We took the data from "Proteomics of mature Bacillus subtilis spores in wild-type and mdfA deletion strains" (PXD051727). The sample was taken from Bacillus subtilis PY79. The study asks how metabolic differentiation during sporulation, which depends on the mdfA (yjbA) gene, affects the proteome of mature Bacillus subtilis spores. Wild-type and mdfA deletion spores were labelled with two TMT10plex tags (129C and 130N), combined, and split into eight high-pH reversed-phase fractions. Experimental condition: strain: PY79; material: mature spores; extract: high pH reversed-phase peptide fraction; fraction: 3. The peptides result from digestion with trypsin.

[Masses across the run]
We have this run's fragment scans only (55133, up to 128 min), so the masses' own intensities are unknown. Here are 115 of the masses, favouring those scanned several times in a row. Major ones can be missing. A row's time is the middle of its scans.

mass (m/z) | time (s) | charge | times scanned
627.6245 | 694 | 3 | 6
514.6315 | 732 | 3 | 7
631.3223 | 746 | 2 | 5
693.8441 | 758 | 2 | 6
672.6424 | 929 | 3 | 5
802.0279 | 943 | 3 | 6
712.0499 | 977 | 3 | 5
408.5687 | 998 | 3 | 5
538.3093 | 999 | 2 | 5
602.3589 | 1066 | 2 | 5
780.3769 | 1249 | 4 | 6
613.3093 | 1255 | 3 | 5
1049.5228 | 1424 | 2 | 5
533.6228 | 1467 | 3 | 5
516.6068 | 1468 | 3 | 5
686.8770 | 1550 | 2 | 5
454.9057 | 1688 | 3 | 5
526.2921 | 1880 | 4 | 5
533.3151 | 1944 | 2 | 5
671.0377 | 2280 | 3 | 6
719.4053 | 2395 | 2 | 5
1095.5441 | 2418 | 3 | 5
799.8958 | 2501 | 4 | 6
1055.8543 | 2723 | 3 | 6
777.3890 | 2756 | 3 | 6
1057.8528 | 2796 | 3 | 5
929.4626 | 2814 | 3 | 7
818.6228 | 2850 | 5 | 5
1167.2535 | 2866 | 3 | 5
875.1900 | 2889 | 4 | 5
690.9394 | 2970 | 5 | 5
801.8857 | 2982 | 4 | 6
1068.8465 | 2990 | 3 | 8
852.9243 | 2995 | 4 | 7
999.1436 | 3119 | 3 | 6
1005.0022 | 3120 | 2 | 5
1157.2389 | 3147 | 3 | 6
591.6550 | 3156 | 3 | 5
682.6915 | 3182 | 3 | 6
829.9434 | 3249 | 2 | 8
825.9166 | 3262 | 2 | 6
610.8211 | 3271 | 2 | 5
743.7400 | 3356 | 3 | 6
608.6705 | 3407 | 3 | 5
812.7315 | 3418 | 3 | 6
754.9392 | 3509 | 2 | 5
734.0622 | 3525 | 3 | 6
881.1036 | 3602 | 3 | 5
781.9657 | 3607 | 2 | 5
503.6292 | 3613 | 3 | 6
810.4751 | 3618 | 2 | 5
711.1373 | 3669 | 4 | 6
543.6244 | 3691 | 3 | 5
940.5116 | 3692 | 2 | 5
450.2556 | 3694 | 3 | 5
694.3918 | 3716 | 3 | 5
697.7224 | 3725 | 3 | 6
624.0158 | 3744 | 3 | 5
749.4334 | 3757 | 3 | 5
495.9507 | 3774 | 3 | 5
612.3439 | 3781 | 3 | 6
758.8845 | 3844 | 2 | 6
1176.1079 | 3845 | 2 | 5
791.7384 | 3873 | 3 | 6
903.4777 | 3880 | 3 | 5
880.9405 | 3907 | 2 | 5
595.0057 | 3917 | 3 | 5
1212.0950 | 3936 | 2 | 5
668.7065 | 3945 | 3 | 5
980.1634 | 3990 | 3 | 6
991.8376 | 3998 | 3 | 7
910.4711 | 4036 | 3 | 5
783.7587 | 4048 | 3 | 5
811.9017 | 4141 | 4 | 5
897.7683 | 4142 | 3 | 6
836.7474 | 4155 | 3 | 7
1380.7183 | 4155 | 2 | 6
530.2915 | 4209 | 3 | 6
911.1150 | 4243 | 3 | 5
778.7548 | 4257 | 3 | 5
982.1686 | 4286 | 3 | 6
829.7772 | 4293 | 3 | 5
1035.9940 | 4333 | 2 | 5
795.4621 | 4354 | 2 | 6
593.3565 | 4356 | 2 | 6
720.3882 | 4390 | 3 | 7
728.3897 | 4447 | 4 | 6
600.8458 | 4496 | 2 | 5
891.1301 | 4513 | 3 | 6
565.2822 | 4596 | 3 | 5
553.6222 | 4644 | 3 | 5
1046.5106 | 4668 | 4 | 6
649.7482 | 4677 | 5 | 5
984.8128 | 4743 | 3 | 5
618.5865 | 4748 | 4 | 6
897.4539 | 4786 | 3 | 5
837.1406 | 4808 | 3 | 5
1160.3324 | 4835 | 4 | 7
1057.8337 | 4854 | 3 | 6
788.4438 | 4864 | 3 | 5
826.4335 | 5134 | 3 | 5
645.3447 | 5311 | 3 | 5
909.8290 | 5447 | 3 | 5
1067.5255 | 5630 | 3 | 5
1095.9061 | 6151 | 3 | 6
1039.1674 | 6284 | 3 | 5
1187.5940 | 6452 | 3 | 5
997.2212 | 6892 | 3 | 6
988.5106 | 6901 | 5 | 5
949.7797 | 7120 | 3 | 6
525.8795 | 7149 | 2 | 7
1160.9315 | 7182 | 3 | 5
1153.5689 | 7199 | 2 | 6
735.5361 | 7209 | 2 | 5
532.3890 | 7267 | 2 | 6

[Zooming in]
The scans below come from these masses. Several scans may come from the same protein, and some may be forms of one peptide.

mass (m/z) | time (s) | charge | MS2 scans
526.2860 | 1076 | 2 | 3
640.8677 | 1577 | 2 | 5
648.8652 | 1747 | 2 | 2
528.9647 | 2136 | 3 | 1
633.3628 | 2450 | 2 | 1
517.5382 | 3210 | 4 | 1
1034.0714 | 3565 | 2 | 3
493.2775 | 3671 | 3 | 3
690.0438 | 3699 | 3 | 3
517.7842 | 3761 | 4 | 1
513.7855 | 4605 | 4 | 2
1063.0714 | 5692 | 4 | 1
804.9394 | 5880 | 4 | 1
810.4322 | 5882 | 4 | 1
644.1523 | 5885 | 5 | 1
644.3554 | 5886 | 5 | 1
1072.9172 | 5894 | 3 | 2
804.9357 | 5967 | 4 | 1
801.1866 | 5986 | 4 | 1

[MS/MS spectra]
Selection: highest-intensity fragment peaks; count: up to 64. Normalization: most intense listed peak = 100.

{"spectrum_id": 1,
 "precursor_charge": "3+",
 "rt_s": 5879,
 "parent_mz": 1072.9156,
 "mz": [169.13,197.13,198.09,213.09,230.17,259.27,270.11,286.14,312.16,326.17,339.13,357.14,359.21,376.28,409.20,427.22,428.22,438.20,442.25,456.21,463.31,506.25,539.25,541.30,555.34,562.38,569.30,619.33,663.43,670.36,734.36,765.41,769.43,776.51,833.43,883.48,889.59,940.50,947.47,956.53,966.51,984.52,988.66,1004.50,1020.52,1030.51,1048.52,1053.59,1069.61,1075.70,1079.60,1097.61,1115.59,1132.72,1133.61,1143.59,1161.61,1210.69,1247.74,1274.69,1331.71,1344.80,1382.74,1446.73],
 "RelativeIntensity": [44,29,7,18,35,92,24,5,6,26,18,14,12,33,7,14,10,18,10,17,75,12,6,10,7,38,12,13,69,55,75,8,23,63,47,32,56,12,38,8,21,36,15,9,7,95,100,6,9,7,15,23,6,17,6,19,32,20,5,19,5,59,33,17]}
Assignments: 169.13 is PV-CO internal | 197.13 is PV internal | 213.09 is DP internal | 230.17 is cleaved tag | 270.11 is GDP internal | 286.14 is IGD internal | 312.16 is DPV internal | 326.17 is PVE internal | 357.14 is PDGS internal | 359.21 is b1 | 376.28 is y1 | 427.22 is PVET internal | 442.25 is b2-CH4SO | 456.21 is PDGSV internal | 463.31 is y2 | 506.25 is b2 | 555.34 is b3-CH4SO | 562.38 is y3 | 569.30 is PDGSVI internal | 619.33 is b3 | 663.43 is y4 | 670.36 is b4-CH4SO | 734.36 is b4 | 769.43 is b5-CH4SO | 776.51 is y5 | 833.43 is b5 | 883.48 is b6-CH4SO | 889.59 is y6 | 947.47 is b6 | 984.52 is b7-CH4SO | 988.66 is y7 | 1020.52 is a7 | 1030.51 is b7-H2O | 1048.52 is b7 | 1075.70 is y8 | 1097.61 is b8-CH4SO | 1132.72 is y9 | 1133.61 is a8 | 1143.59 is b8-H2O | 1161.61 is b8 | 1210.69 is b9-CH4SO | 1247.74 is y10 | 1274.69 is b9 | 1331.71 is b10 | 1344.80 is y11 | 1382.74 is b11-CH4SO | 1446.73 is b11
Hits:
1. [TMT6plex]-EM[Oxidation]IDVNTIIGDPVETPDGSVILTVSK[TMT6plex] [99%]
Source protein: Uncharacterized spore protein YtfJ (ytfJ, O34806)

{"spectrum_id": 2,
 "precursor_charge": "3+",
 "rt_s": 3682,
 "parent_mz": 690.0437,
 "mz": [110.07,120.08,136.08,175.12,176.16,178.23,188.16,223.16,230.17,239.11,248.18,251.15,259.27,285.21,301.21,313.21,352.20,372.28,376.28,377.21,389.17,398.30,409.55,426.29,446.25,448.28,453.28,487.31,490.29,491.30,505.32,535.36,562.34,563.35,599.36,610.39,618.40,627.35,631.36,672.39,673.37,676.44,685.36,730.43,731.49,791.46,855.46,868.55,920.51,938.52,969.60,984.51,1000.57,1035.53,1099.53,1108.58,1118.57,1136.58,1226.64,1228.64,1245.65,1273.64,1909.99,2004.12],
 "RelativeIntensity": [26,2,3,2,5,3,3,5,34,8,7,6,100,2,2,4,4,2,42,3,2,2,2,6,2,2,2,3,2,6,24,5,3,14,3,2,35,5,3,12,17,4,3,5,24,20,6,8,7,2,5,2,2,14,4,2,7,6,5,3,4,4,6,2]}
Assignments: 110.07 is imm. H | 230.17 is cleaved tag | 352.20 is THL internal | 376.28 is y1 | 377.21 is b1 | 426.29 is b2-CH4SO | 487.31 is y2-H2O | 490.29 is b2 | 505.32 is y2 | 563.35 is b3-CH4SO | 599.36 is a3 | 618.40 is y3 | 627.35 is b3 | 676.44 is b4-CH4SO | 731.49 is y4 | 791.46 is b5-CH4SO | 855.46 is b5 | 868.55 is y5 | 920.51 is b6-CH4SO | 969.60 is y6 | 984.51 is b6 | 1035.53 is b7-CH4SO | 1099.53 is b7 | 1136.58 is b8-CH4SO | 1273.64 is b9-CH4SO
Hits:
1. [TMT6plex]-M[Oxidation]LHLDEN[Deamidated]THLIEK[TMT6plex] [50%]
2. [TMT6plex]-M[Oxidation]IHLDEN[Deamidated]THLIEK[TMT6plex] [50%]
The I/L forms fit the peaks equally well.
Source protein: Uncharacterized spore protein YtfJ (ytfJ, O34806)

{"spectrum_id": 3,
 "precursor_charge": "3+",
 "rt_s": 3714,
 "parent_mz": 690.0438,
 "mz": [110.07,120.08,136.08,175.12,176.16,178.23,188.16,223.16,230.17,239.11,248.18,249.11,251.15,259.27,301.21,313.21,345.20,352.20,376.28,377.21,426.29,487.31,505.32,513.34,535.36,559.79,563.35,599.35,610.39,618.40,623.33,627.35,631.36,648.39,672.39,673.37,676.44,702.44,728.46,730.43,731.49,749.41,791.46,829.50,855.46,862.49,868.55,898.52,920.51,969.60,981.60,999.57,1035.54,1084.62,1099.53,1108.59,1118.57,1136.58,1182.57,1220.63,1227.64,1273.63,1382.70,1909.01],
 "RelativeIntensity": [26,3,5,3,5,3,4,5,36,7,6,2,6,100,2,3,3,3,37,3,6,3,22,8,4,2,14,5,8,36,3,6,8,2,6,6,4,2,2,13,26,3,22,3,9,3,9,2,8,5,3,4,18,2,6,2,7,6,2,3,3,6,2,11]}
Assignments: 110.07 is imm. H | 230.17 is cleaved tag | 352.20 is THL internal | 376.28 is y1 | 377.21 is b1 | 426.29 is b2-CH4SO | 487.31 is y2-H2O | 505.32 is y2 | 563.35 is b3-CH4SO | 599.35 is a3 | 618.40 is y3 | 627.35 is b3 | 676.44 is b4-CH4SO | 731.49 is y4 | 791.46 is b5-CH4SO | 855.46 is b5 | 868.55 is y5 | 920.51 is b6-CH4SO | 969.60 is y6 | 1035.54 is b7-CH4SO | 1084.62 is y7 | 1099.53 is b7 | 1136.58 is b8-CH4SO | 1182.57 is b8-H2O
Hits:
1. [TMT6plex]-M[Oxidation]LHLDEN[Deamidated]THLIEK[TMT6plex] [50%]
2. [TMT6plex]-M[Oxidation]IHLDEN[Deamidated]THLIEK[TMT6plex] [50%]
The I/L forms fit the peaks equally well.
Source protein: Uncharacterized spore protein YtfJ (ytfJ, O34806)

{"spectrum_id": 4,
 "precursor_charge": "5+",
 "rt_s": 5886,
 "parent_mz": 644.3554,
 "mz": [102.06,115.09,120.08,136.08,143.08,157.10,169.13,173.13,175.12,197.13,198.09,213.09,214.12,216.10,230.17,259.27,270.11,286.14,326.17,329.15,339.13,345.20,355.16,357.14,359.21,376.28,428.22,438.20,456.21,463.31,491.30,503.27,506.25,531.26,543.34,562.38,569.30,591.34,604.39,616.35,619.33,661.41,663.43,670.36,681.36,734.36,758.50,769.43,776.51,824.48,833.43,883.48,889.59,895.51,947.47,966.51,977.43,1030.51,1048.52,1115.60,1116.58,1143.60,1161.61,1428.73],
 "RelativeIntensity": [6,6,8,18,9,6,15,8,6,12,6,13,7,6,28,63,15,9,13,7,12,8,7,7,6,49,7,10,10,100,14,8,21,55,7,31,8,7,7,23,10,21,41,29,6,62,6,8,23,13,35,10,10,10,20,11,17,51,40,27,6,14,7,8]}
Assignments: 102.06 is imm. E | 169.13 is PV-CO internal | 197.13 is PV internal | 198.09 is NT-H2O internal | 213.09 is DP internal | 214.12 is VN internal | 216.10 is NT internal | 230.17 is cleaved tag | 270.11 is GDP internal | 286.14 is IGD internal | 326.17 is PVE internal | 329.15 is DVN internal | 357.14 is PDGS internal | 359.21 is b1 | 376.28 is y1 | 456.21 is PDGSV internal | 463.31 is y2 | 506.25 is b2 | 562.38 is y3 | 569.30 is PDGSVI internal | 591.34 is a3 | 619.33 is b3 | 663.43 is y4 | 670.36 is b4-CH4SO | 734.36 is b4 | 758.50 is y5-H2O | 769.43 is b5-CH4SO | 776.51 is y5 | 833.43 is b5 | 883.48 is b6-CH4SO | 889.59 is y6 | 947.47 is b6 | 1030.51 is b7-H2O | 1048.52 is b7 | 1143.60 is b8-H2O | 1161.61 is b8 | 1428.73 is b11-H2O
Hits:
1. [TMT6plex]-EM[Oxidation]IDVNTIIGDPVETPDGSVILTVSK[TMT6plex] selected as M+1 [99%]
Source protein: Uncharacterized spore protein YtfJ (ytfJ, O34806)

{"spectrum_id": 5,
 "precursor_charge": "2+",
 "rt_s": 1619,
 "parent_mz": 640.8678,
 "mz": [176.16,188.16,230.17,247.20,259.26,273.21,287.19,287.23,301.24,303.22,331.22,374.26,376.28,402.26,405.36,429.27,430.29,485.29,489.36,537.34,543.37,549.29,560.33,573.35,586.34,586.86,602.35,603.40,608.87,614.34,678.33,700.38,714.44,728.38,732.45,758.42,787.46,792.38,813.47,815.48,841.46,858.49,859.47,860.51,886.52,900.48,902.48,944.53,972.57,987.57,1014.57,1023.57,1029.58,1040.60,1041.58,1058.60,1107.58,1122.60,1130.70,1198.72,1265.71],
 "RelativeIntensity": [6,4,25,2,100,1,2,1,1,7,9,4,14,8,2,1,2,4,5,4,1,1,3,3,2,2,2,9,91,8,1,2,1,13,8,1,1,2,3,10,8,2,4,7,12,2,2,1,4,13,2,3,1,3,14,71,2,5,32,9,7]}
Assignments: 230.17 is cleaved tag | 303.22 is a1 | 331.22 is b1 | 374.26 is a2 | 376.28 is y1 | 402.26 is b2 | 485.29 is b3-CH4SO | 489.36 is y2 | 549.29 is b3 | 603.40 is y3 | 608.87 is parent-CH4SO++ | 614.34 is b4-CH4SO | 678.33 is b4 | 714.44 is y4-H2O | 728.38 is b5-CH4SO | 732.45 is y4 | 792.38 is b5 | 815.48 is y5-CH4SO | 841.46 is b6-CH4SO | 886.52 is y6-CH4SO
Hits:
1. [TMT6plex]-TAM[Oxidation]ENLK[TMT6plex] [90%]
Source protein: Uncharacterized spore protein YtfJ (ytfJ, O34806)

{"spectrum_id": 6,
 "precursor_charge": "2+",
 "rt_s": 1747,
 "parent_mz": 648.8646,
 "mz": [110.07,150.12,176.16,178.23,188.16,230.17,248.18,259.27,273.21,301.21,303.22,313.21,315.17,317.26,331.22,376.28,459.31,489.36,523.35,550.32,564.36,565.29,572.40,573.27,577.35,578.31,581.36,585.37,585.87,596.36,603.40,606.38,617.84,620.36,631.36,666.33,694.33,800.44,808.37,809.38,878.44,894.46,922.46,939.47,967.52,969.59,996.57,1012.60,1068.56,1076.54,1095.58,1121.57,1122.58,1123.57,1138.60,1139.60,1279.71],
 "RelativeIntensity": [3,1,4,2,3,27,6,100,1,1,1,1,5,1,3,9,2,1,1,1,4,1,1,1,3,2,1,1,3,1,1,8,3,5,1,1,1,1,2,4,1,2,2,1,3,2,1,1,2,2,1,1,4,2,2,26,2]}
Assignments: 230.17 is cleaved tag | 303.22 is a1 | 331.22 is b1 | 376.28 is y1 | 489.36 is y2 | 565.29 is b3 | 603.40 is y3 | 666.33 is a4 | 694.33 is b4 | 808.37 is b5
Hits:
1. [TMT6plex]-TAM[Dioxidation]ENLK[TMT6plex] [40%]
Source protein: Uncharacterized spore protein YtfJ (ytfJ, O34806), if the peptide is right

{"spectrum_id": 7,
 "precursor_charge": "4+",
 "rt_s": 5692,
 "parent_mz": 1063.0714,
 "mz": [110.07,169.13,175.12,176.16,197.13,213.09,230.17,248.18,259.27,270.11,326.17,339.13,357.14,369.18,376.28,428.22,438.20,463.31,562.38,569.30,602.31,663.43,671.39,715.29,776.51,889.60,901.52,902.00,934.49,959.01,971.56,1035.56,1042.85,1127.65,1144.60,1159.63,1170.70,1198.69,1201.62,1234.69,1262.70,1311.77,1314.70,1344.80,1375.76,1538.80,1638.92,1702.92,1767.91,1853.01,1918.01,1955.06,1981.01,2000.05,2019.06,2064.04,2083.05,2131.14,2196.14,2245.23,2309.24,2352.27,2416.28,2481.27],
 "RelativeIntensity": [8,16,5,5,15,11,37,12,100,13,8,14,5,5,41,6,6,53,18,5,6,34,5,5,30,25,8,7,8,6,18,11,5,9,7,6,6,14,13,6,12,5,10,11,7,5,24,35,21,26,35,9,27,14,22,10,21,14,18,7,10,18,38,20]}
Against scan 1, the neutral mass is about 1032.53 Da heavier. Recurring here: scan 1's y1, y2, y3, y4, y5, y6 and y11. Moved by the same mass: scan 1's b2 to 1538.80 (b9 here).
Assignments: 230.17 is cleaved tag | 270.11 is GDP internal | 326.17 is PVE internal | 357.14 is PDGS internal | 369.18 is GDPV internal | 376.28 is y1 | 463.31 is y2 | 562.38 is y3 | 569.30 is PDGSVI internal | 663.43 is y4 | 776.51 is y5 | 889.60 is y6 | 1344.80 is y11 | 1538.80 is b9 | 1702.92 is b11-CH4SO | 2064.04 is b14-NH3
Hits:
1. [TMT6plex]-TAM[Oxidation]ENLK[TMT6plex]EM[Oxidation]IDVNTIIGDPVETPDGSVILTVSK[TMT6plex] [90%]
Source protein: Uncharacterized spore protein YtfJ (ytfJ, O34806)

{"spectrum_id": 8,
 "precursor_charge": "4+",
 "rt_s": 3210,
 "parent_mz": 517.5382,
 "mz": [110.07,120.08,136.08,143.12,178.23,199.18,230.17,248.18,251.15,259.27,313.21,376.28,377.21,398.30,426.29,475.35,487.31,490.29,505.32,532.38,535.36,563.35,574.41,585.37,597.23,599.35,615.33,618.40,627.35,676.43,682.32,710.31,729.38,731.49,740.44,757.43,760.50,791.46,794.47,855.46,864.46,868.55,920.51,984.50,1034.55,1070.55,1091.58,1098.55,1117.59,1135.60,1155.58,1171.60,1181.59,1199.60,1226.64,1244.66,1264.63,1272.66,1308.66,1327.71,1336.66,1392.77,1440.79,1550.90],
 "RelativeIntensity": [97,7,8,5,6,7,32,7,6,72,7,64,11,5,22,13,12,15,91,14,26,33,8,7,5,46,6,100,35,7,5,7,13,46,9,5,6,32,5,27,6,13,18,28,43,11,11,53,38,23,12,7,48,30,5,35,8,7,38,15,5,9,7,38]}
Assignments: 110.07 is imm. H | 230.17 is cleaved tag | 251.15 is LH internal | 376.28 is y1 | 377.21 is b1 | 426.29 is b2-CH4SO | 487.31 is y2-H2O | 490.29 is b2 | 505.32 is y2 | 563.35 is b3-CH4SO | 599.35 is a3 | 618.40 is y3 | 627.35 is b3 | 676.43 is b4-CH4SO | 731.49 is y4 | 740.44 is b4 | 791.46 is b5-CH4SO | 855.46 is b5 | 868.55 is y5 | 920.51 is b6-CH4SO | 984.50 is b6 | 1034.55 is b7-CH4SO | 1070.55 is a7 | 1098.55 is b7 | 1135.60 is b8-CH4SO | 1171.60 is a8 | 1181.59 is b8-H2O | 1199.60 is b8 | 1272.66 is b9-CH4SO | 1308.66 is a9 | 1327.71 is y9 | 1336.66 is b9 | 1440.79 is y10
Hits:
1. [TMT6plex]-M[Oxidation]LHLDENTHLIEK[TMT6plex] [50%]
2. [TMT6plex]-M[Oxidation]IHLDENTHLIEK[TMT6plex] [50%]
The I/L forms fit the peaks equally well.
Source protein: Uncharacterized spore protein YtfJ (ytfJ, O34806)

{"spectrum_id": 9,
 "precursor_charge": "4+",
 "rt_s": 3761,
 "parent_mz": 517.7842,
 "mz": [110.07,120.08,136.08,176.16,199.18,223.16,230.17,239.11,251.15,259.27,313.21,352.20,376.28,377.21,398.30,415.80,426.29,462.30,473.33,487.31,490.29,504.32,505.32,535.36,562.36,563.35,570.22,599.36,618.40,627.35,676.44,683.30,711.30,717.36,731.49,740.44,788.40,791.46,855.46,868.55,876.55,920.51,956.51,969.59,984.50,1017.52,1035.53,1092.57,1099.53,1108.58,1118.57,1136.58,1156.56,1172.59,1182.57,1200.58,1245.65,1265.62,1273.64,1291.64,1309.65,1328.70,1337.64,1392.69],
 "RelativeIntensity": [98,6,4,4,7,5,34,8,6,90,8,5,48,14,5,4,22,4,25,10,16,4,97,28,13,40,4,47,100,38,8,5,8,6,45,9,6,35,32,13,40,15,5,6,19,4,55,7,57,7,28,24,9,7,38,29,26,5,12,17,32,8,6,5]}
Assignments: 110.07 is imm. H | 223.16 is LH-CO internal | 230.17 is cleaved tag | 239.11 is TH internal | 251.15 is LH internal | 352.20 is THL internal | 376.28 is y1 | 377.21 is b1 | 426.29 is b2-CH4SO | 462.30 is a2 | 487.31 is y2-H2O | 490.29 is b2 | 505.32 is y2 | 563.35 is b3-CH4SO | 599.36 is a3 | 618.40 is y3 | 627.35 is b3 | 676.44 is b4-CH4SO | 731.49 is y4 | 740.44 is b4 | 791.46 is b5-CH4SO | 855.46 is b5 | 868.55 is y5 | 920.51 is b6-CH4SO | 956.51 is a6 | 969.59 is y6 | 984.50 is b6 | 1035.53 is b7-CH4SO | 1099.53 is b7 | 1136.58 is b8-CH4SO | 1172.59 is a8 | 1182.57 is b8-H2O | 1200.58 is b8 | 1273.64 is b9-CH4SO | 1309.65 is a9 | 1328.70 is y9 | 1337.64 is b9
Hits:
1. [TMT6plex]-M[Oxidation]LHLDEN[Deamidated]THLIEK[TMT6plex] [50%]
2. [TMT6plex]-M[Oxidation]IHLDEN[Deamidated]THLIEK[TMT6plex] [50%]
The I/L forms fit the peaks equally well.
Source protein: Uncharacterized spore protein YtfJ (ytfJ, O34806)

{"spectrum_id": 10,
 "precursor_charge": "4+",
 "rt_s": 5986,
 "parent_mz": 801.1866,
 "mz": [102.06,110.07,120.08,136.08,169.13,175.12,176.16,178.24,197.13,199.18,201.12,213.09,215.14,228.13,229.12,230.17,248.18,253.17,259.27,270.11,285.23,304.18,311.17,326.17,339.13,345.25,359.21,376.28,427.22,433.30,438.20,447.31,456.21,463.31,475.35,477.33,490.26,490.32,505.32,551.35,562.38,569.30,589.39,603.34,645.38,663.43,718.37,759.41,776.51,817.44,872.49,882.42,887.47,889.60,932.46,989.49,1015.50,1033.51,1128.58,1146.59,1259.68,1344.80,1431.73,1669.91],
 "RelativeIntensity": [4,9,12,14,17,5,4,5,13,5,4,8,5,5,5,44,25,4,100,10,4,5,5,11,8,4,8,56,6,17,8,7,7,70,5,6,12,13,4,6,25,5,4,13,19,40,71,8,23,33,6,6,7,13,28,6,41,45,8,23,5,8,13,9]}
Relative to scan 1, the neutral mass is about 15.01 Da lighter. Recurring here: that scan's b1, y1, y2, y3, y4, y5, y6 and y11. Moved by the same mass: that scan's b6 to 932.46, b7 to 1033.51, b8 to 1146.59, b9 to 1259.68, b11 to 1431.73.
Assignments: 102.06 is imm. E | 169.13 is PV-CO internal | 197.13 is PV internal | 201.12 is TV internal | 213.09 is DP internal | 215.14 is TI internal | 229.12 is ID internal | 230.17 is cleaved tag | 270.11 is GDP internal | 326.17 is PVE internal | 359.21 is b1 | 376.28 is y1 | 427.22 is PVET internal | 456.21 is PDGSV internal | 463.31 is y2 | 490.26 is b2 | 562.38 is y3 | 569.30 is PDGSVI internal | 603.34 is b3 | 663.43 is y4 | 718.37 is b4 | 776.51 is y5 | 817.44 is b5 | 889.60 is y6 | 932.46 is b6 | 1015.50 is b7-H2O | 1033.51 is b7 | 1128.58 is b8-H2O | 1146.59 is b8 | 1259.68 is b9 | 1344.80 is y11 | 1431.73 is b11
Hits:
1. [TMT6plex]-EMIDVN[Deamidated]TIIGDPVETPDGSVILTVSK[TMT6plex] [99%]
Source protein: Uncharacterized spore protein YtfJ (ytfJ, O34806)

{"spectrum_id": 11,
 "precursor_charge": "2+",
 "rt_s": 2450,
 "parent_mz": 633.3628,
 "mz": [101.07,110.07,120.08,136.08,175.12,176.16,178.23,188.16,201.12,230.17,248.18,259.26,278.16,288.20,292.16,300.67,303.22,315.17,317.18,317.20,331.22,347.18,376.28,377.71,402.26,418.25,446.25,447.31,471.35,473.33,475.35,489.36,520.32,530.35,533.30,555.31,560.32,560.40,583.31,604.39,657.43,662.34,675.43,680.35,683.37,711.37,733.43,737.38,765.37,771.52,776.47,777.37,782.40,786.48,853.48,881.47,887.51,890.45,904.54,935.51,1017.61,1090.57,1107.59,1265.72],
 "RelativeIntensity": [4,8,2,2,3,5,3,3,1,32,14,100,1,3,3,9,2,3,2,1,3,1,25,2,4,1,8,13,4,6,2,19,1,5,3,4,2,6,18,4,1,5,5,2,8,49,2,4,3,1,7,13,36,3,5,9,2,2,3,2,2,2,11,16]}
Compared with scan 5, this peptide measures about 15.01 Da lighter. Shared peaks include scan 5's b1, b2, y1 and y2. Moved by the same mass: scan 5's b5 to 777.37.
Assignments: 230.17 is cleaved tag | 303.22 is a1 | 331.22 is b1 | 376.28 is y1 | 402.26 is b2 | 471.35 is y2-H2O | 489.36 is y2 | 533.30 is b3 | 604.39 is y3 | 662.34 is b4 | 733.43 is y4 | 777.37 is b5 | 890.45 is b6 | 935.51 is y6 | 1265.72 is parent
Hits:
1. [TMT6plex]-TAMEN[Deamidated]LK[TMT6plex] [99%]
Source protein: Uncharacterized spore protein YtfJ (ytfJ, O34806)

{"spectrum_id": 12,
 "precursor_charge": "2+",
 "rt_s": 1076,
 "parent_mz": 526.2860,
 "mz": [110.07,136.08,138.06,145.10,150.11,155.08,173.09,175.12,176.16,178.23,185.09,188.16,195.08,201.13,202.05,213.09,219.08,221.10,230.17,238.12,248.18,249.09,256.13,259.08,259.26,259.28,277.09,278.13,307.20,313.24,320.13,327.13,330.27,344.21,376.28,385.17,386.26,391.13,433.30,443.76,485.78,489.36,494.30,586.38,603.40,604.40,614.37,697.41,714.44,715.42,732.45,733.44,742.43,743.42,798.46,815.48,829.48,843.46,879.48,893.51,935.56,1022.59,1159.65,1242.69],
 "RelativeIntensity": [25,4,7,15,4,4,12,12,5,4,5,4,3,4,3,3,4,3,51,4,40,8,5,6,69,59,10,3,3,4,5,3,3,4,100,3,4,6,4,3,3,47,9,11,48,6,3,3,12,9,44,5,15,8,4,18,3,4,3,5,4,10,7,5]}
Relative to scan 5, this peptide measures about 229.16 Da lighter. The peaks in common include scan 5's y1, y2, y3 and y4. Shifted by that mass: that scan's b2 to 173.09, b3 to 320.13.
Assignments: 145.10 is a2 | 155.08 is b2-H2O | 173.09 is b2 | 230.17 is cleaved tag | 256.13 is b3-CH4SO | 320.13 is b3 | 376.28 is y1 | 385.17 is b4-CH4SO | 391.13 is M[Oxidation]EN internal | 489.36 is y2 | 586.38 is y3-NH3 | 603.40 is y3 | 714.44 is y4-H2O | 715.42 is y4-NH3 | 732.45 is y4 | 815.48 is y5-CH4SO | 879.48 is y5
Hits:
1. TAM[Oxidation]ENLK[TMT6plex] [99%]
Source protein: Uncharacterized spore protein YtfJ (ytfJ, O34806)

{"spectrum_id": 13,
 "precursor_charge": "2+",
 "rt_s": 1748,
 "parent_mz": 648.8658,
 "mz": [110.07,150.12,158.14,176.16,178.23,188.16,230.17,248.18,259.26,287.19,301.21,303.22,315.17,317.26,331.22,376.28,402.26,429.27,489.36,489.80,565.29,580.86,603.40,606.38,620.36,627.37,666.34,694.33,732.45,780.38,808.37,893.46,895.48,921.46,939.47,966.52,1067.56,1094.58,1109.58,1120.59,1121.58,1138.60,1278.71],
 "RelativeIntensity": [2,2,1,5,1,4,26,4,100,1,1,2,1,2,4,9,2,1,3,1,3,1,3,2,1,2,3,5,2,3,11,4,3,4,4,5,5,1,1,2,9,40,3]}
Against scan 5, the neutral mass is about 16.00 Da heavier. Shared peaks include scan 5's b1, b2, y1, y2, y3 and y4. Moved by the same mass: scan 5's b3 to 565.29, b4 to 694.33, b5 to 808.37.
Assignments: 230.17 is cleaved tag | 303.22 is a1 | 331.22 is b1 | 376.28 is y1 | 402.26 is b2 | 489.36 is y2 | 565.29 is b3 | 603.40 is y3 | 666.34 is a4 | 694.33 is b4 | 732.45 is y4 | 780.38 is a5 | 808.37 is b5 | 893.46 is a6 | 895.48 is y5 | 921.46 is b6 | 966.52 is y6
Hits:
1. [TMT6plex]-TAM[Dioxidation]ENLK[TMT6plex] [90%]
Source protein: Uncharacterized spore protein YtfJ (ytfJ, O34806)

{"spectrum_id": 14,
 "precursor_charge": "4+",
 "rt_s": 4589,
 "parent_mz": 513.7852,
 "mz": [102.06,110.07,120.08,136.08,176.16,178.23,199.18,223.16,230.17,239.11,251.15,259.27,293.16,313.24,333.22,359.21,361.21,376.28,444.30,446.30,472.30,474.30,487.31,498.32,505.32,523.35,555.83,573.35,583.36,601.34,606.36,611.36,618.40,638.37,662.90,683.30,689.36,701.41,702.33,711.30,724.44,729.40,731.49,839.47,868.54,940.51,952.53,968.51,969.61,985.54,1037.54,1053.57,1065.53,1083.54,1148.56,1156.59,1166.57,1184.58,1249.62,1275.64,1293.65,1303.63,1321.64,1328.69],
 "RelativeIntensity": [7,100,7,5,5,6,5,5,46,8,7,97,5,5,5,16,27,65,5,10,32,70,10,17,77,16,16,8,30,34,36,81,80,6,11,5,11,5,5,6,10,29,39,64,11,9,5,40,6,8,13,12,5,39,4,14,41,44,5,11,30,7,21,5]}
Assignments: 102.06 is imm. E | 110.07 is imm. H | 223.16 is LH-CO internal | 230.17 is cleaved tag | 239.11 is TH internal | 251.15 is LH internal | 333.22 is a1 | 361.21 is b1 | 376.28 is y1 | 446.30 is a2 | 474.30 is b2 | 487.31 is y2-H2O | 505.32 is y2 | 583.36 is a3 | 611.36 is b3 | 618.40 is y3 | 724.44 is b4 | 731.49 is y4 | 839.47 is b5 | 868.54 is y5 | 940.51 is a6 | 968.51 is b6 | 1065.53 is b7-H2O | 1083.54 is b7 | 1156.59 is a8 | 1166.57 is b8-H2O | 1184.58 is b8 | 1293.65 is a9 | 1303.63 is b9-H2O | 1321.64 is b9 | 1328.69 is y9
Hits:
1. [TMT6plex]-MLHLDEN[Deamidated]THLIEK[TMT6plex] [50%]
2. [TMT6plex]-MIHLDEN[Deamidated]THLIEK[TMT6plex] [50%]
The I/L forms fit the peaks equally well.
Source protein: Uncharacterized spore protein YtfJ (ytfJ, O34806)

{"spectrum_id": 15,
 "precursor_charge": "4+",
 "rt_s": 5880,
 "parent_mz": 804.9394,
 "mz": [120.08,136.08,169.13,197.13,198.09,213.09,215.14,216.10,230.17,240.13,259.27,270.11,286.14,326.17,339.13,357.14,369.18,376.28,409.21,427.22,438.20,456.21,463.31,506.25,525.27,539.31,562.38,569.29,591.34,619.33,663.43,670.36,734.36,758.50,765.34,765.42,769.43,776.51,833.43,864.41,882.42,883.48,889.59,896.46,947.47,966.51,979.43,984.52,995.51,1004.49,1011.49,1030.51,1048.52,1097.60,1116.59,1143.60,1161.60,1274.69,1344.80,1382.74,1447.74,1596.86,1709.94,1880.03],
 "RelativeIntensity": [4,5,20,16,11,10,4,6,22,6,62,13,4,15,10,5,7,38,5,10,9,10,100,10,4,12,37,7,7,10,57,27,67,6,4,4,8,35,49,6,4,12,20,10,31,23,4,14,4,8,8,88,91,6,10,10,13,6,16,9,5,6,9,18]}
Same neutral mass as scan 1, at another charge and at about the same time. Shared peaks include that scan's b9, y1, y2, y3, y4, y5, y6 and y11.
Assignments: 169.13 is PV-CO internal | 197.13 is PV internal | 198.09 is NT-H2O internal | 213.09 is DP internal | 215.14 is TI internal | 216.10 is NT internal | 230.17 is cleaved tag | 270.11 is GDP internal | 286.14 is IGD internal | 326.17 is PVE internal | 357.14 is PDGS internal | 369.18 is GDPV internal | 376.28 is y1 | 427.22 is PVET internal | 456.21 is PDGSV internal | 463.31 is y2 | 506.25 is b2 | 562.38 is y3 | 569.29 is PDGSVI internal | 591.34 is a3 | 619.33 is b3 | 663.43 is y4 | 670.36 is b4-CH4SO | 734.36 is b4 | 758.50 is y5-H2O | 769.43 is b5-CH4SO | 776.51 is y5 | 833.43 is b5 | 883.48 is b6-CH4SO | 889.59 is y6 | 947.47 is b6 | 984.52 is b7-CH4SO | 1030.51 is b7-H2O | 1048.52 is b7 | 1097.60 is b8-CH4SO | 1143.60 is b8-H2O | 1161.60 is b8 | 1274.69 is b9 | 1344.80 is y11 | 1382.74 is b11-CH4SO
Hits:
1. [TMT6plex]-EM[Oxidation]IDVNTIIGDPVETPDGSVILTVSK[TMT6plex] [99%]
Source protein: Uncharacterized spore protein YtfJ (ytfJ, O34806)

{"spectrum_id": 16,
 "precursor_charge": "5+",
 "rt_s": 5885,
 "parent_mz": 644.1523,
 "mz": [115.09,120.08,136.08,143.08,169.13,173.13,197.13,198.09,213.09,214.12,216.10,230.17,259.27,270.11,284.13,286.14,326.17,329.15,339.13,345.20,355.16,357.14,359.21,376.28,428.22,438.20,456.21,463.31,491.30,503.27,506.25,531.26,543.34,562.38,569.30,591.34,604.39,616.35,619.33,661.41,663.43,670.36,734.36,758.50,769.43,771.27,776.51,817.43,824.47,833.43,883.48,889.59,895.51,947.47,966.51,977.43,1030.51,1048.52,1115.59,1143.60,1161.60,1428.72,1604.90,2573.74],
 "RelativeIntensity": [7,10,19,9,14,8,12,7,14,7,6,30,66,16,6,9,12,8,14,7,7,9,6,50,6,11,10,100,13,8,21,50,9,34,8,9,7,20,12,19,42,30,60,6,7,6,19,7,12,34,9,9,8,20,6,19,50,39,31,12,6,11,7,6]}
Same neutral mass as scan 1, in a different charge state and at about the same time. Shared peaks include that scan's b7, b8, y1, y2, y3, y4, y5 and y6.
Assignments: 169.13 is PV-CO internal | 197.13 is PV internal | 198.09 is NT-H2O internal | 213.09 is DP internal | 214.12 is VN internal | 216.10 is NT internal | 230.17 is cleaved tag | 270.11 is GDP internal | 286.14 is IGD internal | 326.17 is PVE internal | 329.15 is DVN internal | 357.14 is PDGS internal | 359.21 is b1 | 376.28 is y1 | 456.21 is PDGSV internal | 463.31 is y2 | 506.25 is b2 | 562.38 is y3 | 569.30 is PDGSVI internal | 591.34 is a3 | 619.33 is b3 | 663.43 is y4 | 670.36 is b4-CH4SO | 734.36 is b4 | 758.50 is y5-H2O | 769.43 is b5-CH4SO | 776.51 is y5 | 833.43 is b5 | 883.48 is b6-CH4SO | 889.59 is y6 | 947.47 is b6 | 1030.51 is b7-H2O | 1048.52 is b7 | 1143.60 is b8-H2O | 1161.60 is b8 | 1428.72 is b11-H2O
Hits:
1. [TMT6plex]-EM[Oxidation]IDVNTIIGDPVETPDGSVILTVSK[TMT6plex] [99%]
Source protein: Uncharacterized spore protein YtfJ (ytfJ, O34806)

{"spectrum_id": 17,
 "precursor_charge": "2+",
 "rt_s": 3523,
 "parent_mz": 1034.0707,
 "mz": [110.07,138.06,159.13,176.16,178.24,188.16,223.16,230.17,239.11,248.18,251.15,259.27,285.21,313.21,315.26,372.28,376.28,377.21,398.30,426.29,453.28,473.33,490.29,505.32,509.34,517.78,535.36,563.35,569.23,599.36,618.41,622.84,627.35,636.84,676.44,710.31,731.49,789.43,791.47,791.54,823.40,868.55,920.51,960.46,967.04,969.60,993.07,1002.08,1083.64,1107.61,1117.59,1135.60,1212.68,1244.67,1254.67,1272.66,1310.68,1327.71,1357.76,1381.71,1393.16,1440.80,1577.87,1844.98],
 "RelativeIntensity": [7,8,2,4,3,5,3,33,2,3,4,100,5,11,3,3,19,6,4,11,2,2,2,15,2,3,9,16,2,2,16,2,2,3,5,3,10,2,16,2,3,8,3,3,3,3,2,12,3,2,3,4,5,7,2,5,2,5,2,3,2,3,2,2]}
Assignments: 110.07 is imm. H | 230.17 is cleaved tag | 376.28 is y1 | 377.21 is b1 | 426.29 is b2-CH4SO | 490.29 is b2 | 505.32 is y2 | 563.35 is b3-CH4SO | 599.36 is a3 | 618.41 is y3 | 627.35 is b3 | 676.44 is b4-CH4SO | 731.49 is y4 | 789.43 is y11++ | 791.47 is b5-CH4SO | 868.55 is y5 | 920.51 is b6-CH4SO | 969.60 is y6 | 1002.08 is parent-CH4SO++ | 1083.64 is y7 | 1135.60 is b8-CH4SO | 1212.68 is y8 | 1272.66 is b9-CH4SO | 1310.68 is y9-NH3 | 1327.71 is y9 | 1440.80 is y10 | 1577.87 is y11
Hits:
1. [TMT6plex]-M[Oxidation]LHLDENTHLIEK[TMT6plex] [50%]
2. [TMT6plex]-M[Oxidation]IHLDENTHLIEK[TMT6plex] [50%]
The I/L forms fit the peaks equally well.
Source protein: Uncharacterized spore protein YtfJ (ytfJ, O34806)

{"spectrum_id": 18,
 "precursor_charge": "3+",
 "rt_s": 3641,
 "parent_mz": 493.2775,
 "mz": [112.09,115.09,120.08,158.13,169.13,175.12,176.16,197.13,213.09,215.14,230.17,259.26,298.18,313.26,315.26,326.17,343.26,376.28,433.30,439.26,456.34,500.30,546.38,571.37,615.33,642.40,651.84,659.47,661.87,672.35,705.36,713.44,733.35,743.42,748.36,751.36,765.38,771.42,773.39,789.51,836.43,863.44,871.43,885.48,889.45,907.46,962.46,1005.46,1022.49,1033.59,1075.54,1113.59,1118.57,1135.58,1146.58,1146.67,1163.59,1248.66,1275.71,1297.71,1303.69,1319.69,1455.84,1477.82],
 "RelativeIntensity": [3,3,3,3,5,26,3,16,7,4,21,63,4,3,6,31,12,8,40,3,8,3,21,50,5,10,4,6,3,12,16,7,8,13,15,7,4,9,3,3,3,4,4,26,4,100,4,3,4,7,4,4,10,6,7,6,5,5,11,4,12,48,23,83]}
Assignments: no ion series assigned
Hits: no confident match

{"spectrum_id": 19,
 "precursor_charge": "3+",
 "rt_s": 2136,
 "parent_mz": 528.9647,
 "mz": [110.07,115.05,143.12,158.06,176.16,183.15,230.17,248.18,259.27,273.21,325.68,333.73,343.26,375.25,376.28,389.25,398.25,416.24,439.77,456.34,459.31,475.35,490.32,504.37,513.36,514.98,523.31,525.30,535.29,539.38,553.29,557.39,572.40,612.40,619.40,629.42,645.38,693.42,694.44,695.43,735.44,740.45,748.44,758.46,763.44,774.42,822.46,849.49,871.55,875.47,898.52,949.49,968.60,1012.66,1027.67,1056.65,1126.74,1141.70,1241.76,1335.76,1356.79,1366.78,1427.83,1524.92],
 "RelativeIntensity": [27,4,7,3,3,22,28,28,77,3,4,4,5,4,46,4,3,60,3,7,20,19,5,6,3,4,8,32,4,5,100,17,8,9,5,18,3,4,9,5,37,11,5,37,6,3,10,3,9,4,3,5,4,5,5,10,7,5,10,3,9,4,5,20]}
Assignments: 110.07 is imm. H | 230.17 is cleaved tag | 273.21 is a1 | 325.68 is b4++ | 376.28 is y1 | 416.24 is b2 | 459.31 is y2-CH4SO | 523.31 is y2 | 525.30 is a3 | 535.29 is b3-H2O | 553.29 is b3 | 572.40 is y3-CH4SO | 629.42 is y4-CH4SO | 693.42 is y4 | 735.44 is a5 | 758.46 is y5-CH4SO | 763.44 is b5 | 822.46 is y5 | 871.55 is y6-CH4SO | 949.49 is b7 | 968.60 is y7-CH4SO
Hits:
1. [TMT6plex]-ADHPIQ[Deamidated]GLM[Oxidation]K[TMT6plex] [99%]
Source protein: Uncharacterized spore protein YtfJ (ytfJ, O34806)

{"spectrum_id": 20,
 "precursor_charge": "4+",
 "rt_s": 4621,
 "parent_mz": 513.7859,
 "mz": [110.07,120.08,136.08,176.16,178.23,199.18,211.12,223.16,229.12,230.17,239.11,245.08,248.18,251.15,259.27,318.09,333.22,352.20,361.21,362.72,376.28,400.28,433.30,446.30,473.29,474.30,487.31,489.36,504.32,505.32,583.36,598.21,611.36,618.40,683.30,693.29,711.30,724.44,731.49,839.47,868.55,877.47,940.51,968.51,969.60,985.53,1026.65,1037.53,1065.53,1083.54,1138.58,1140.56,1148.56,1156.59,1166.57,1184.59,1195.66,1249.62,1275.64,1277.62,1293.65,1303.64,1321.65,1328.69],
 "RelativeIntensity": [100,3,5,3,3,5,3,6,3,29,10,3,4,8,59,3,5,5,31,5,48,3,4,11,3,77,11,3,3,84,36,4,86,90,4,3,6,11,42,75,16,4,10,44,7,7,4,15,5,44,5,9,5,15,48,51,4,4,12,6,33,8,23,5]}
Assignments: 110.07 is imm. H | 211.12 is TH-CO internal | 223.16 is LH-CO internal | 229.12 is LD internal | 230.17 is cleaved tag | 239.11 is TH internal | 245.08 is DE internal | 251.15 is LH internal | 333.22 is a1 | 352.20 is THL internal | 361.21 is b1 | 362.72 is b4++ | 376.28 is y1 | 446.30 is a2 | 474.30 is b2 | 487.31 is y2-H2O | 505.32 is y2 | 583.36 is a3 | 611.36 is b3 | 618.40 is y3 | 724.44 is b4 | 731.49 is y4 | 839.47 is b5 | 868.55 is y5 | 940.51 is a6 | 968.51 is b6 | 969.60 is y6 | 1065.53 is b7-H2O | 1083.54 is b7 | 1156.59 is a8 | 1166.57 is b8-H2O | 1184.59 is b8 | 1195.66 is y8-H2O | 1293.65 is a9 | 1303.64 is b9-H2O | 1321.65 is b9 | 1328.69 is y9
Hits:
1. [TMT6plex]-MLHLDEN[Deamidated]THLIEK[TMT6plex] [50%]
2. [TMT6plex]-MIHLDEN[Deamidated]THLIEK[TMT6plex] [50%]
The I/L forms fit the peaks equally well.
Source protein: Uncharacterized spore protein YtfJ (ytfJ, O34806)

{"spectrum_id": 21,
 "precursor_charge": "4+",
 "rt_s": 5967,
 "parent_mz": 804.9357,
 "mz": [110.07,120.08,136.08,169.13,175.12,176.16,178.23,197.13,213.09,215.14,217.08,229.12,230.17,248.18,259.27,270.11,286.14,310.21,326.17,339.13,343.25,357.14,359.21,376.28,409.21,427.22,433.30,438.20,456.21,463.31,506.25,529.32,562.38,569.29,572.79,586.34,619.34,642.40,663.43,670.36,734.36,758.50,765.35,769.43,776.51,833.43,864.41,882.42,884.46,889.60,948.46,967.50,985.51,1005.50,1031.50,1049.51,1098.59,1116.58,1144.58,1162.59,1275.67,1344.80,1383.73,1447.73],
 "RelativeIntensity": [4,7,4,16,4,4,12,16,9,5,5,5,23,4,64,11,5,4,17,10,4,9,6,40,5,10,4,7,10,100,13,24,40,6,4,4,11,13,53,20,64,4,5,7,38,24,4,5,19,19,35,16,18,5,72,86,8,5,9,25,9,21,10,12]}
The same neutral mass as scan 1, in a different charge state. Recurring here: that scan's b5, y1, y2, y3, y4, y5, y6 and y11.
Assignments: 169.13 is PV-CO internal | 197.13 is PV internal | 213.09 is DP internal | 215.14 is TI internal | 229.12 is ID internal | 230.17 is cleaved tag | 270.11 is GDP internal | 286.14 is IGD internal | 326.17 is PVE internal | 357.14 is PDGS internal | 359.21 is b1 | 376.28 is y1 | 427.22 is PVET internal | 456.21 is PDGSV internal | 463.31 is y2 | 506.25 is b2 | 562.38 is y3 | 569.29 is PDGSVI internal | 619.34 is b3 | 663.43 is y4 | 670.36 is b4-CH4SO | 734.36 is b4 | 758.50 is y5-H2O | 769.43 is b5-CH4SO | 776.51 is y5 | 833.43 is b5 | 889.60 is y6 | 1031.50 is b7-NH3 | 1144.58 is b8-NH3 | 1344.80 is y11
Hits:
1. [TMT6plex]-EM[Oxidation]IDVNTIIGDPVETPDGSVILTVSK[TMT6plex] [90%]
Source protein: Uncharacterized spore protein YtfJ (ytfJ, O34806)

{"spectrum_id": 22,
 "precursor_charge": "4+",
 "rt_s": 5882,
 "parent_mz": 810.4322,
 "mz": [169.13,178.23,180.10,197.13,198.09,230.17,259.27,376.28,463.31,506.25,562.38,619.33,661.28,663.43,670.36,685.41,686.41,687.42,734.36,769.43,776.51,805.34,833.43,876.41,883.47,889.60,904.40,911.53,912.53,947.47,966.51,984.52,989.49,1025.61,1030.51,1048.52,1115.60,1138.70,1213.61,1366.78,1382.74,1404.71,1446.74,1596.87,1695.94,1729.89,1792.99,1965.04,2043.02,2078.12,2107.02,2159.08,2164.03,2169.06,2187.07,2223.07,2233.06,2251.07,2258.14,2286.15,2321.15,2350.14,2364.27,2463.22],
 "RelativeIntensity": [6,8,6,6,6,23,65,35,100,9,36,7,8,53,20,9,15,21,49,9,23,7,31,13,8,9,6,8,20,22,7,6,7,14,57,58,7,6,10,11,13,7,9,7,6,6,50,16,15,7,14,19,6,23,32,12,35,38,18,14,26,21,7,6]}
Against scan 15, the neutral mass is about 21.97 Da heavier. The peaks in common include scan 15's b6, b7, y1, y2, y3, y4, y5 and y6. Moved by the same mass: scan 15's y11 to 1366.78.
Assignments: 169.13 is PV-CO internal | 197.13 is PV internal | 230.17 is cleaved tag | 376.28 is y1 | 463.31 is y2 | 506.25 is b2 | 562.38 is y3 | 619.33 is b3 | 661.28 is PVETPD[Cation:Na] internal | 663.43 is y4 | 670.36 is b4-CH4SO | 734.36 is b4 | 769.43 is b5-CH4SO | 776.51 is y5 | 833.43 is b5 | 883.47 is b6-CH4SO | 889.60 is y6 | 947.47 is b6 | 984.52 is b7-CH4SO | 1030.51 is b7-H2O | 1048.52 is b7 | 1366.78 is y11 | 1382.74 is b11-CH4SO | 1446.74 is b11 | 1596.87 is y13 | 1695.94 is y14 | 1792.99 is y15 | 1965.04 is y17 | 2043.02 is b17-CH4SO | 2078.12 is y18 | 2107.02 is b17 | 2164.03 is b18 | 2187.07 is b19-CH4SO | 2223.07 is a19 | 2233.06 is b19-H2O | 2251.07 is b19 | 2286.15 is b20-CH4SO | 2350.14 is b20 | 2463.22 is b21
Hits:
1. [TMT6plex]-EM[Oxidation]IDVNTIIGDPVETPDGSVILTVSK[TMT6plex] + a sodium ion in place of a proton (+21.982 Da) (site open) [90%]
Source protein: Uncharacterized spore protein YtfJ (ytfJ, O34806)

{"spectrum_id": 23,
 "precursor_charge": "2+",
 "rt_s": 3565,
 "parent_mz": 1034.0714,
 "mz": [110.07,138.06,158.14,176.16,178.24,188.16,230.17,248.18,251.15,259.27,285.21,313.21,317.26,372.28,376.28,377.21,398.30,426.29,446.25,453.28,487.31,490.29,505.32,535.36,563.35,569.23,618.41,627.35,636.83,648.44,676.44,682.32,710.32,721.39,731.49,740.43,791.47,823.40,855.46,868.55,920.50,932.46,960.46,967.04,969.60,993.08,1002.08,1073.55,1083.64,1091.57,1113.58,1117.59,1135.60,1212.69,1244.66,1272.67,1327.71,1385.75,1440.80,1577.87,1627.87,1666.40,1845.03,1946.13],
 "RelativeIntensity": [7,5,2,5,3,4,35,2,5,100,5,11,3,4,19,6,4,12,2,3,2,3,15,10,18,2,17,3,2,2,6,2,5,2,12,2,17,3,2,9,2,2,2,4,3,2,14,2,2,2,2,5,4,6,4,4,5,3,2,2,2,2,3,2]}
Assignments: 110.07 is imm. H | 230.17 is cleaved tag | 376.28 is y1 | 377.21 is b1 | 426.29 is b2-CH4SO | 487.31 is y2-H2O | 490.29 is b2 | 505.32 is y2 | 563.35 is b3-CH4SO | 618.41 is y3 | 627.35 is b3 | 676.44 is b4-CH4SO | 731.49 is y4 | 740.43 is b4 | 791.47 is b5-CH4SO | 855.46 is b5 | 868.55 is y5 | 920.50 is b6-CH4SO | 969.60 is y6 | 1002.08 is parent-CH4SO++ | 1083.64 is y7 | 1135.60 is b8-CH4SO | 1212.69 is y8 | 1272.67 is b9-CH4SO | 1327.71 is y9 | 1385.75 is b10-CH4SO | 1440.80 is y10 | 1627.87 is b12-CH4SO
Hits:
1. [TMT6plex]-M[Oxidation]LHLDENTHLIEK[TMT6plex] [50%]
2. [TMT6plex]-M[Oxidation]IHLDENTHLIEK[TMT6plex] [50%]
The I/L forms fit the peaks equally well.
Source protein: Uncharacterized spore protein YtfJ (ytfJ, O34806)

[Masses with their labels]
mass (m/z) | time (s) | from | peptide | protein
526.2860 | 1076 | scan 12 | TAM[Oxidation]ENLK[TMT6plex] | ytfJ
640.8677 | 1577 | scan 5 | [TMT6plex]-TAM[Oxidation]ENLK[TMT6plex] | ytfJ
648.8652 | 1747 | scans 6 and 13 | [TMT6plex]-TAM[Dioxidation]ENLK[TMT6plex] | ytfJ
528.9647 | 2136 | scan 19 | [TMT6plex]-ADHPIQ[Deamidated]GLM[Oxidation]K[TMT6plex] | ytfJ
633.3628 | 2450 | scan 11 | [TMT6plex]-TAMEN[Deamidated]LK[TMT6plex] | ytfJ
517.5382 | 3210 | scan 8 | [TMT6plex]-M[Oxidation]LHLDENTHLIEK[TMT6plex] (I or L uncertain) | ytfJ
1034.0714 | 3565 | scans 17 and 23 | [TMT6plex]-M[Oxidation]LHLDENTHLIEK[TMT6plex] (I or L uncertain) | ytfJ
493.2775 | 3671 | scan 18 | unassigned | -
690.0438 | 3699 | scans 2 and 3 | [TMT6plex]-M[Oxidation]LHLDEN[Deamidated]THLIEK[TMT6plex] (I or L uncertain) | ytfJ
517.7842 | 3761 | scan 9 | [TMT6plex]-M[Oxidation]LHLDEN[Deamidated]THLIEK[TMT6plex] (I or L uncertain) | ytfJ
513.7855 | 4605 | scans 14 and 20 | [TMT6plex]-MLHLDEN[Deamidated]THLIEK[TMT6plex] (I or L uncertain) | ytfJ
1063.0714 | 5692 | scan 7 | [TMT6plex]-TAM[Oxidation]ENLK[TMT6plex]EM[Oxidation]IDVNTIIGDPVETPDGSVILTVSK[TMT6plex] | ytfJ
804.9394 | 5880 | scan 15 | [TMT6plex]-EM[Oxidation]IDVNTIIGDPVETPDGSVILTVSK[TMT6plex] | ytfJ
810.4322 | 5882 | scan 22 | [TMT6plex]-EM[Oxidation]IDVNTIIGDPVETPDGSVILTVSK[TMT6plex] and a sodium ion in place of a proton (+21.982 Da), position not fixed by the fragments | ytfJ
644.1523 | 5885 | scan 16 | [TMT6plex]-EM[Oxidation]IDVNTIIGDPVETPDGSVILTVSK[TMT6plex] | ytfJ
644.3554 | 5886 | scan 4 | [TMT6plex]-EM[Oxidation]IDVNTIIGDPVETPDGSVILTVSK[TMT6plex] selected as M+1 | ytfJ
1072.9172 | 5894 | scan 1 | [TMT6plex]-EM[Oxidation]IDVNTIIGDPVETPDGSVILTVSK[TMT6plex] | ytfJ
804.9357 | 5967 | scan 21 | [TMT6plex]-EM[Oxidation]IDVNTIIGDPVETPDGSVILTVSK[TMT6plex] | ytfJ
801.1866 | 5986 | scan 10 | [TMT6plex]-EMIDVN[Deamidated]TIIGDPVETPDGSVILTVSK[TMT6plex] | ytfJ

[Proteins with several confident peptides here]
- Scans 1, 2, 3, 4, 5, 7, 8, 9, 10, 11, 12, 13, 14, 15, 16, 17, 19, 20, 21, 22 and 23: 5 peptides of Uncharacterized spore protein YtfJ (ytfJ, O34806). These scans cover residues 2-44 and 102-114 of its 151 residues. Scan 6 may belong here too.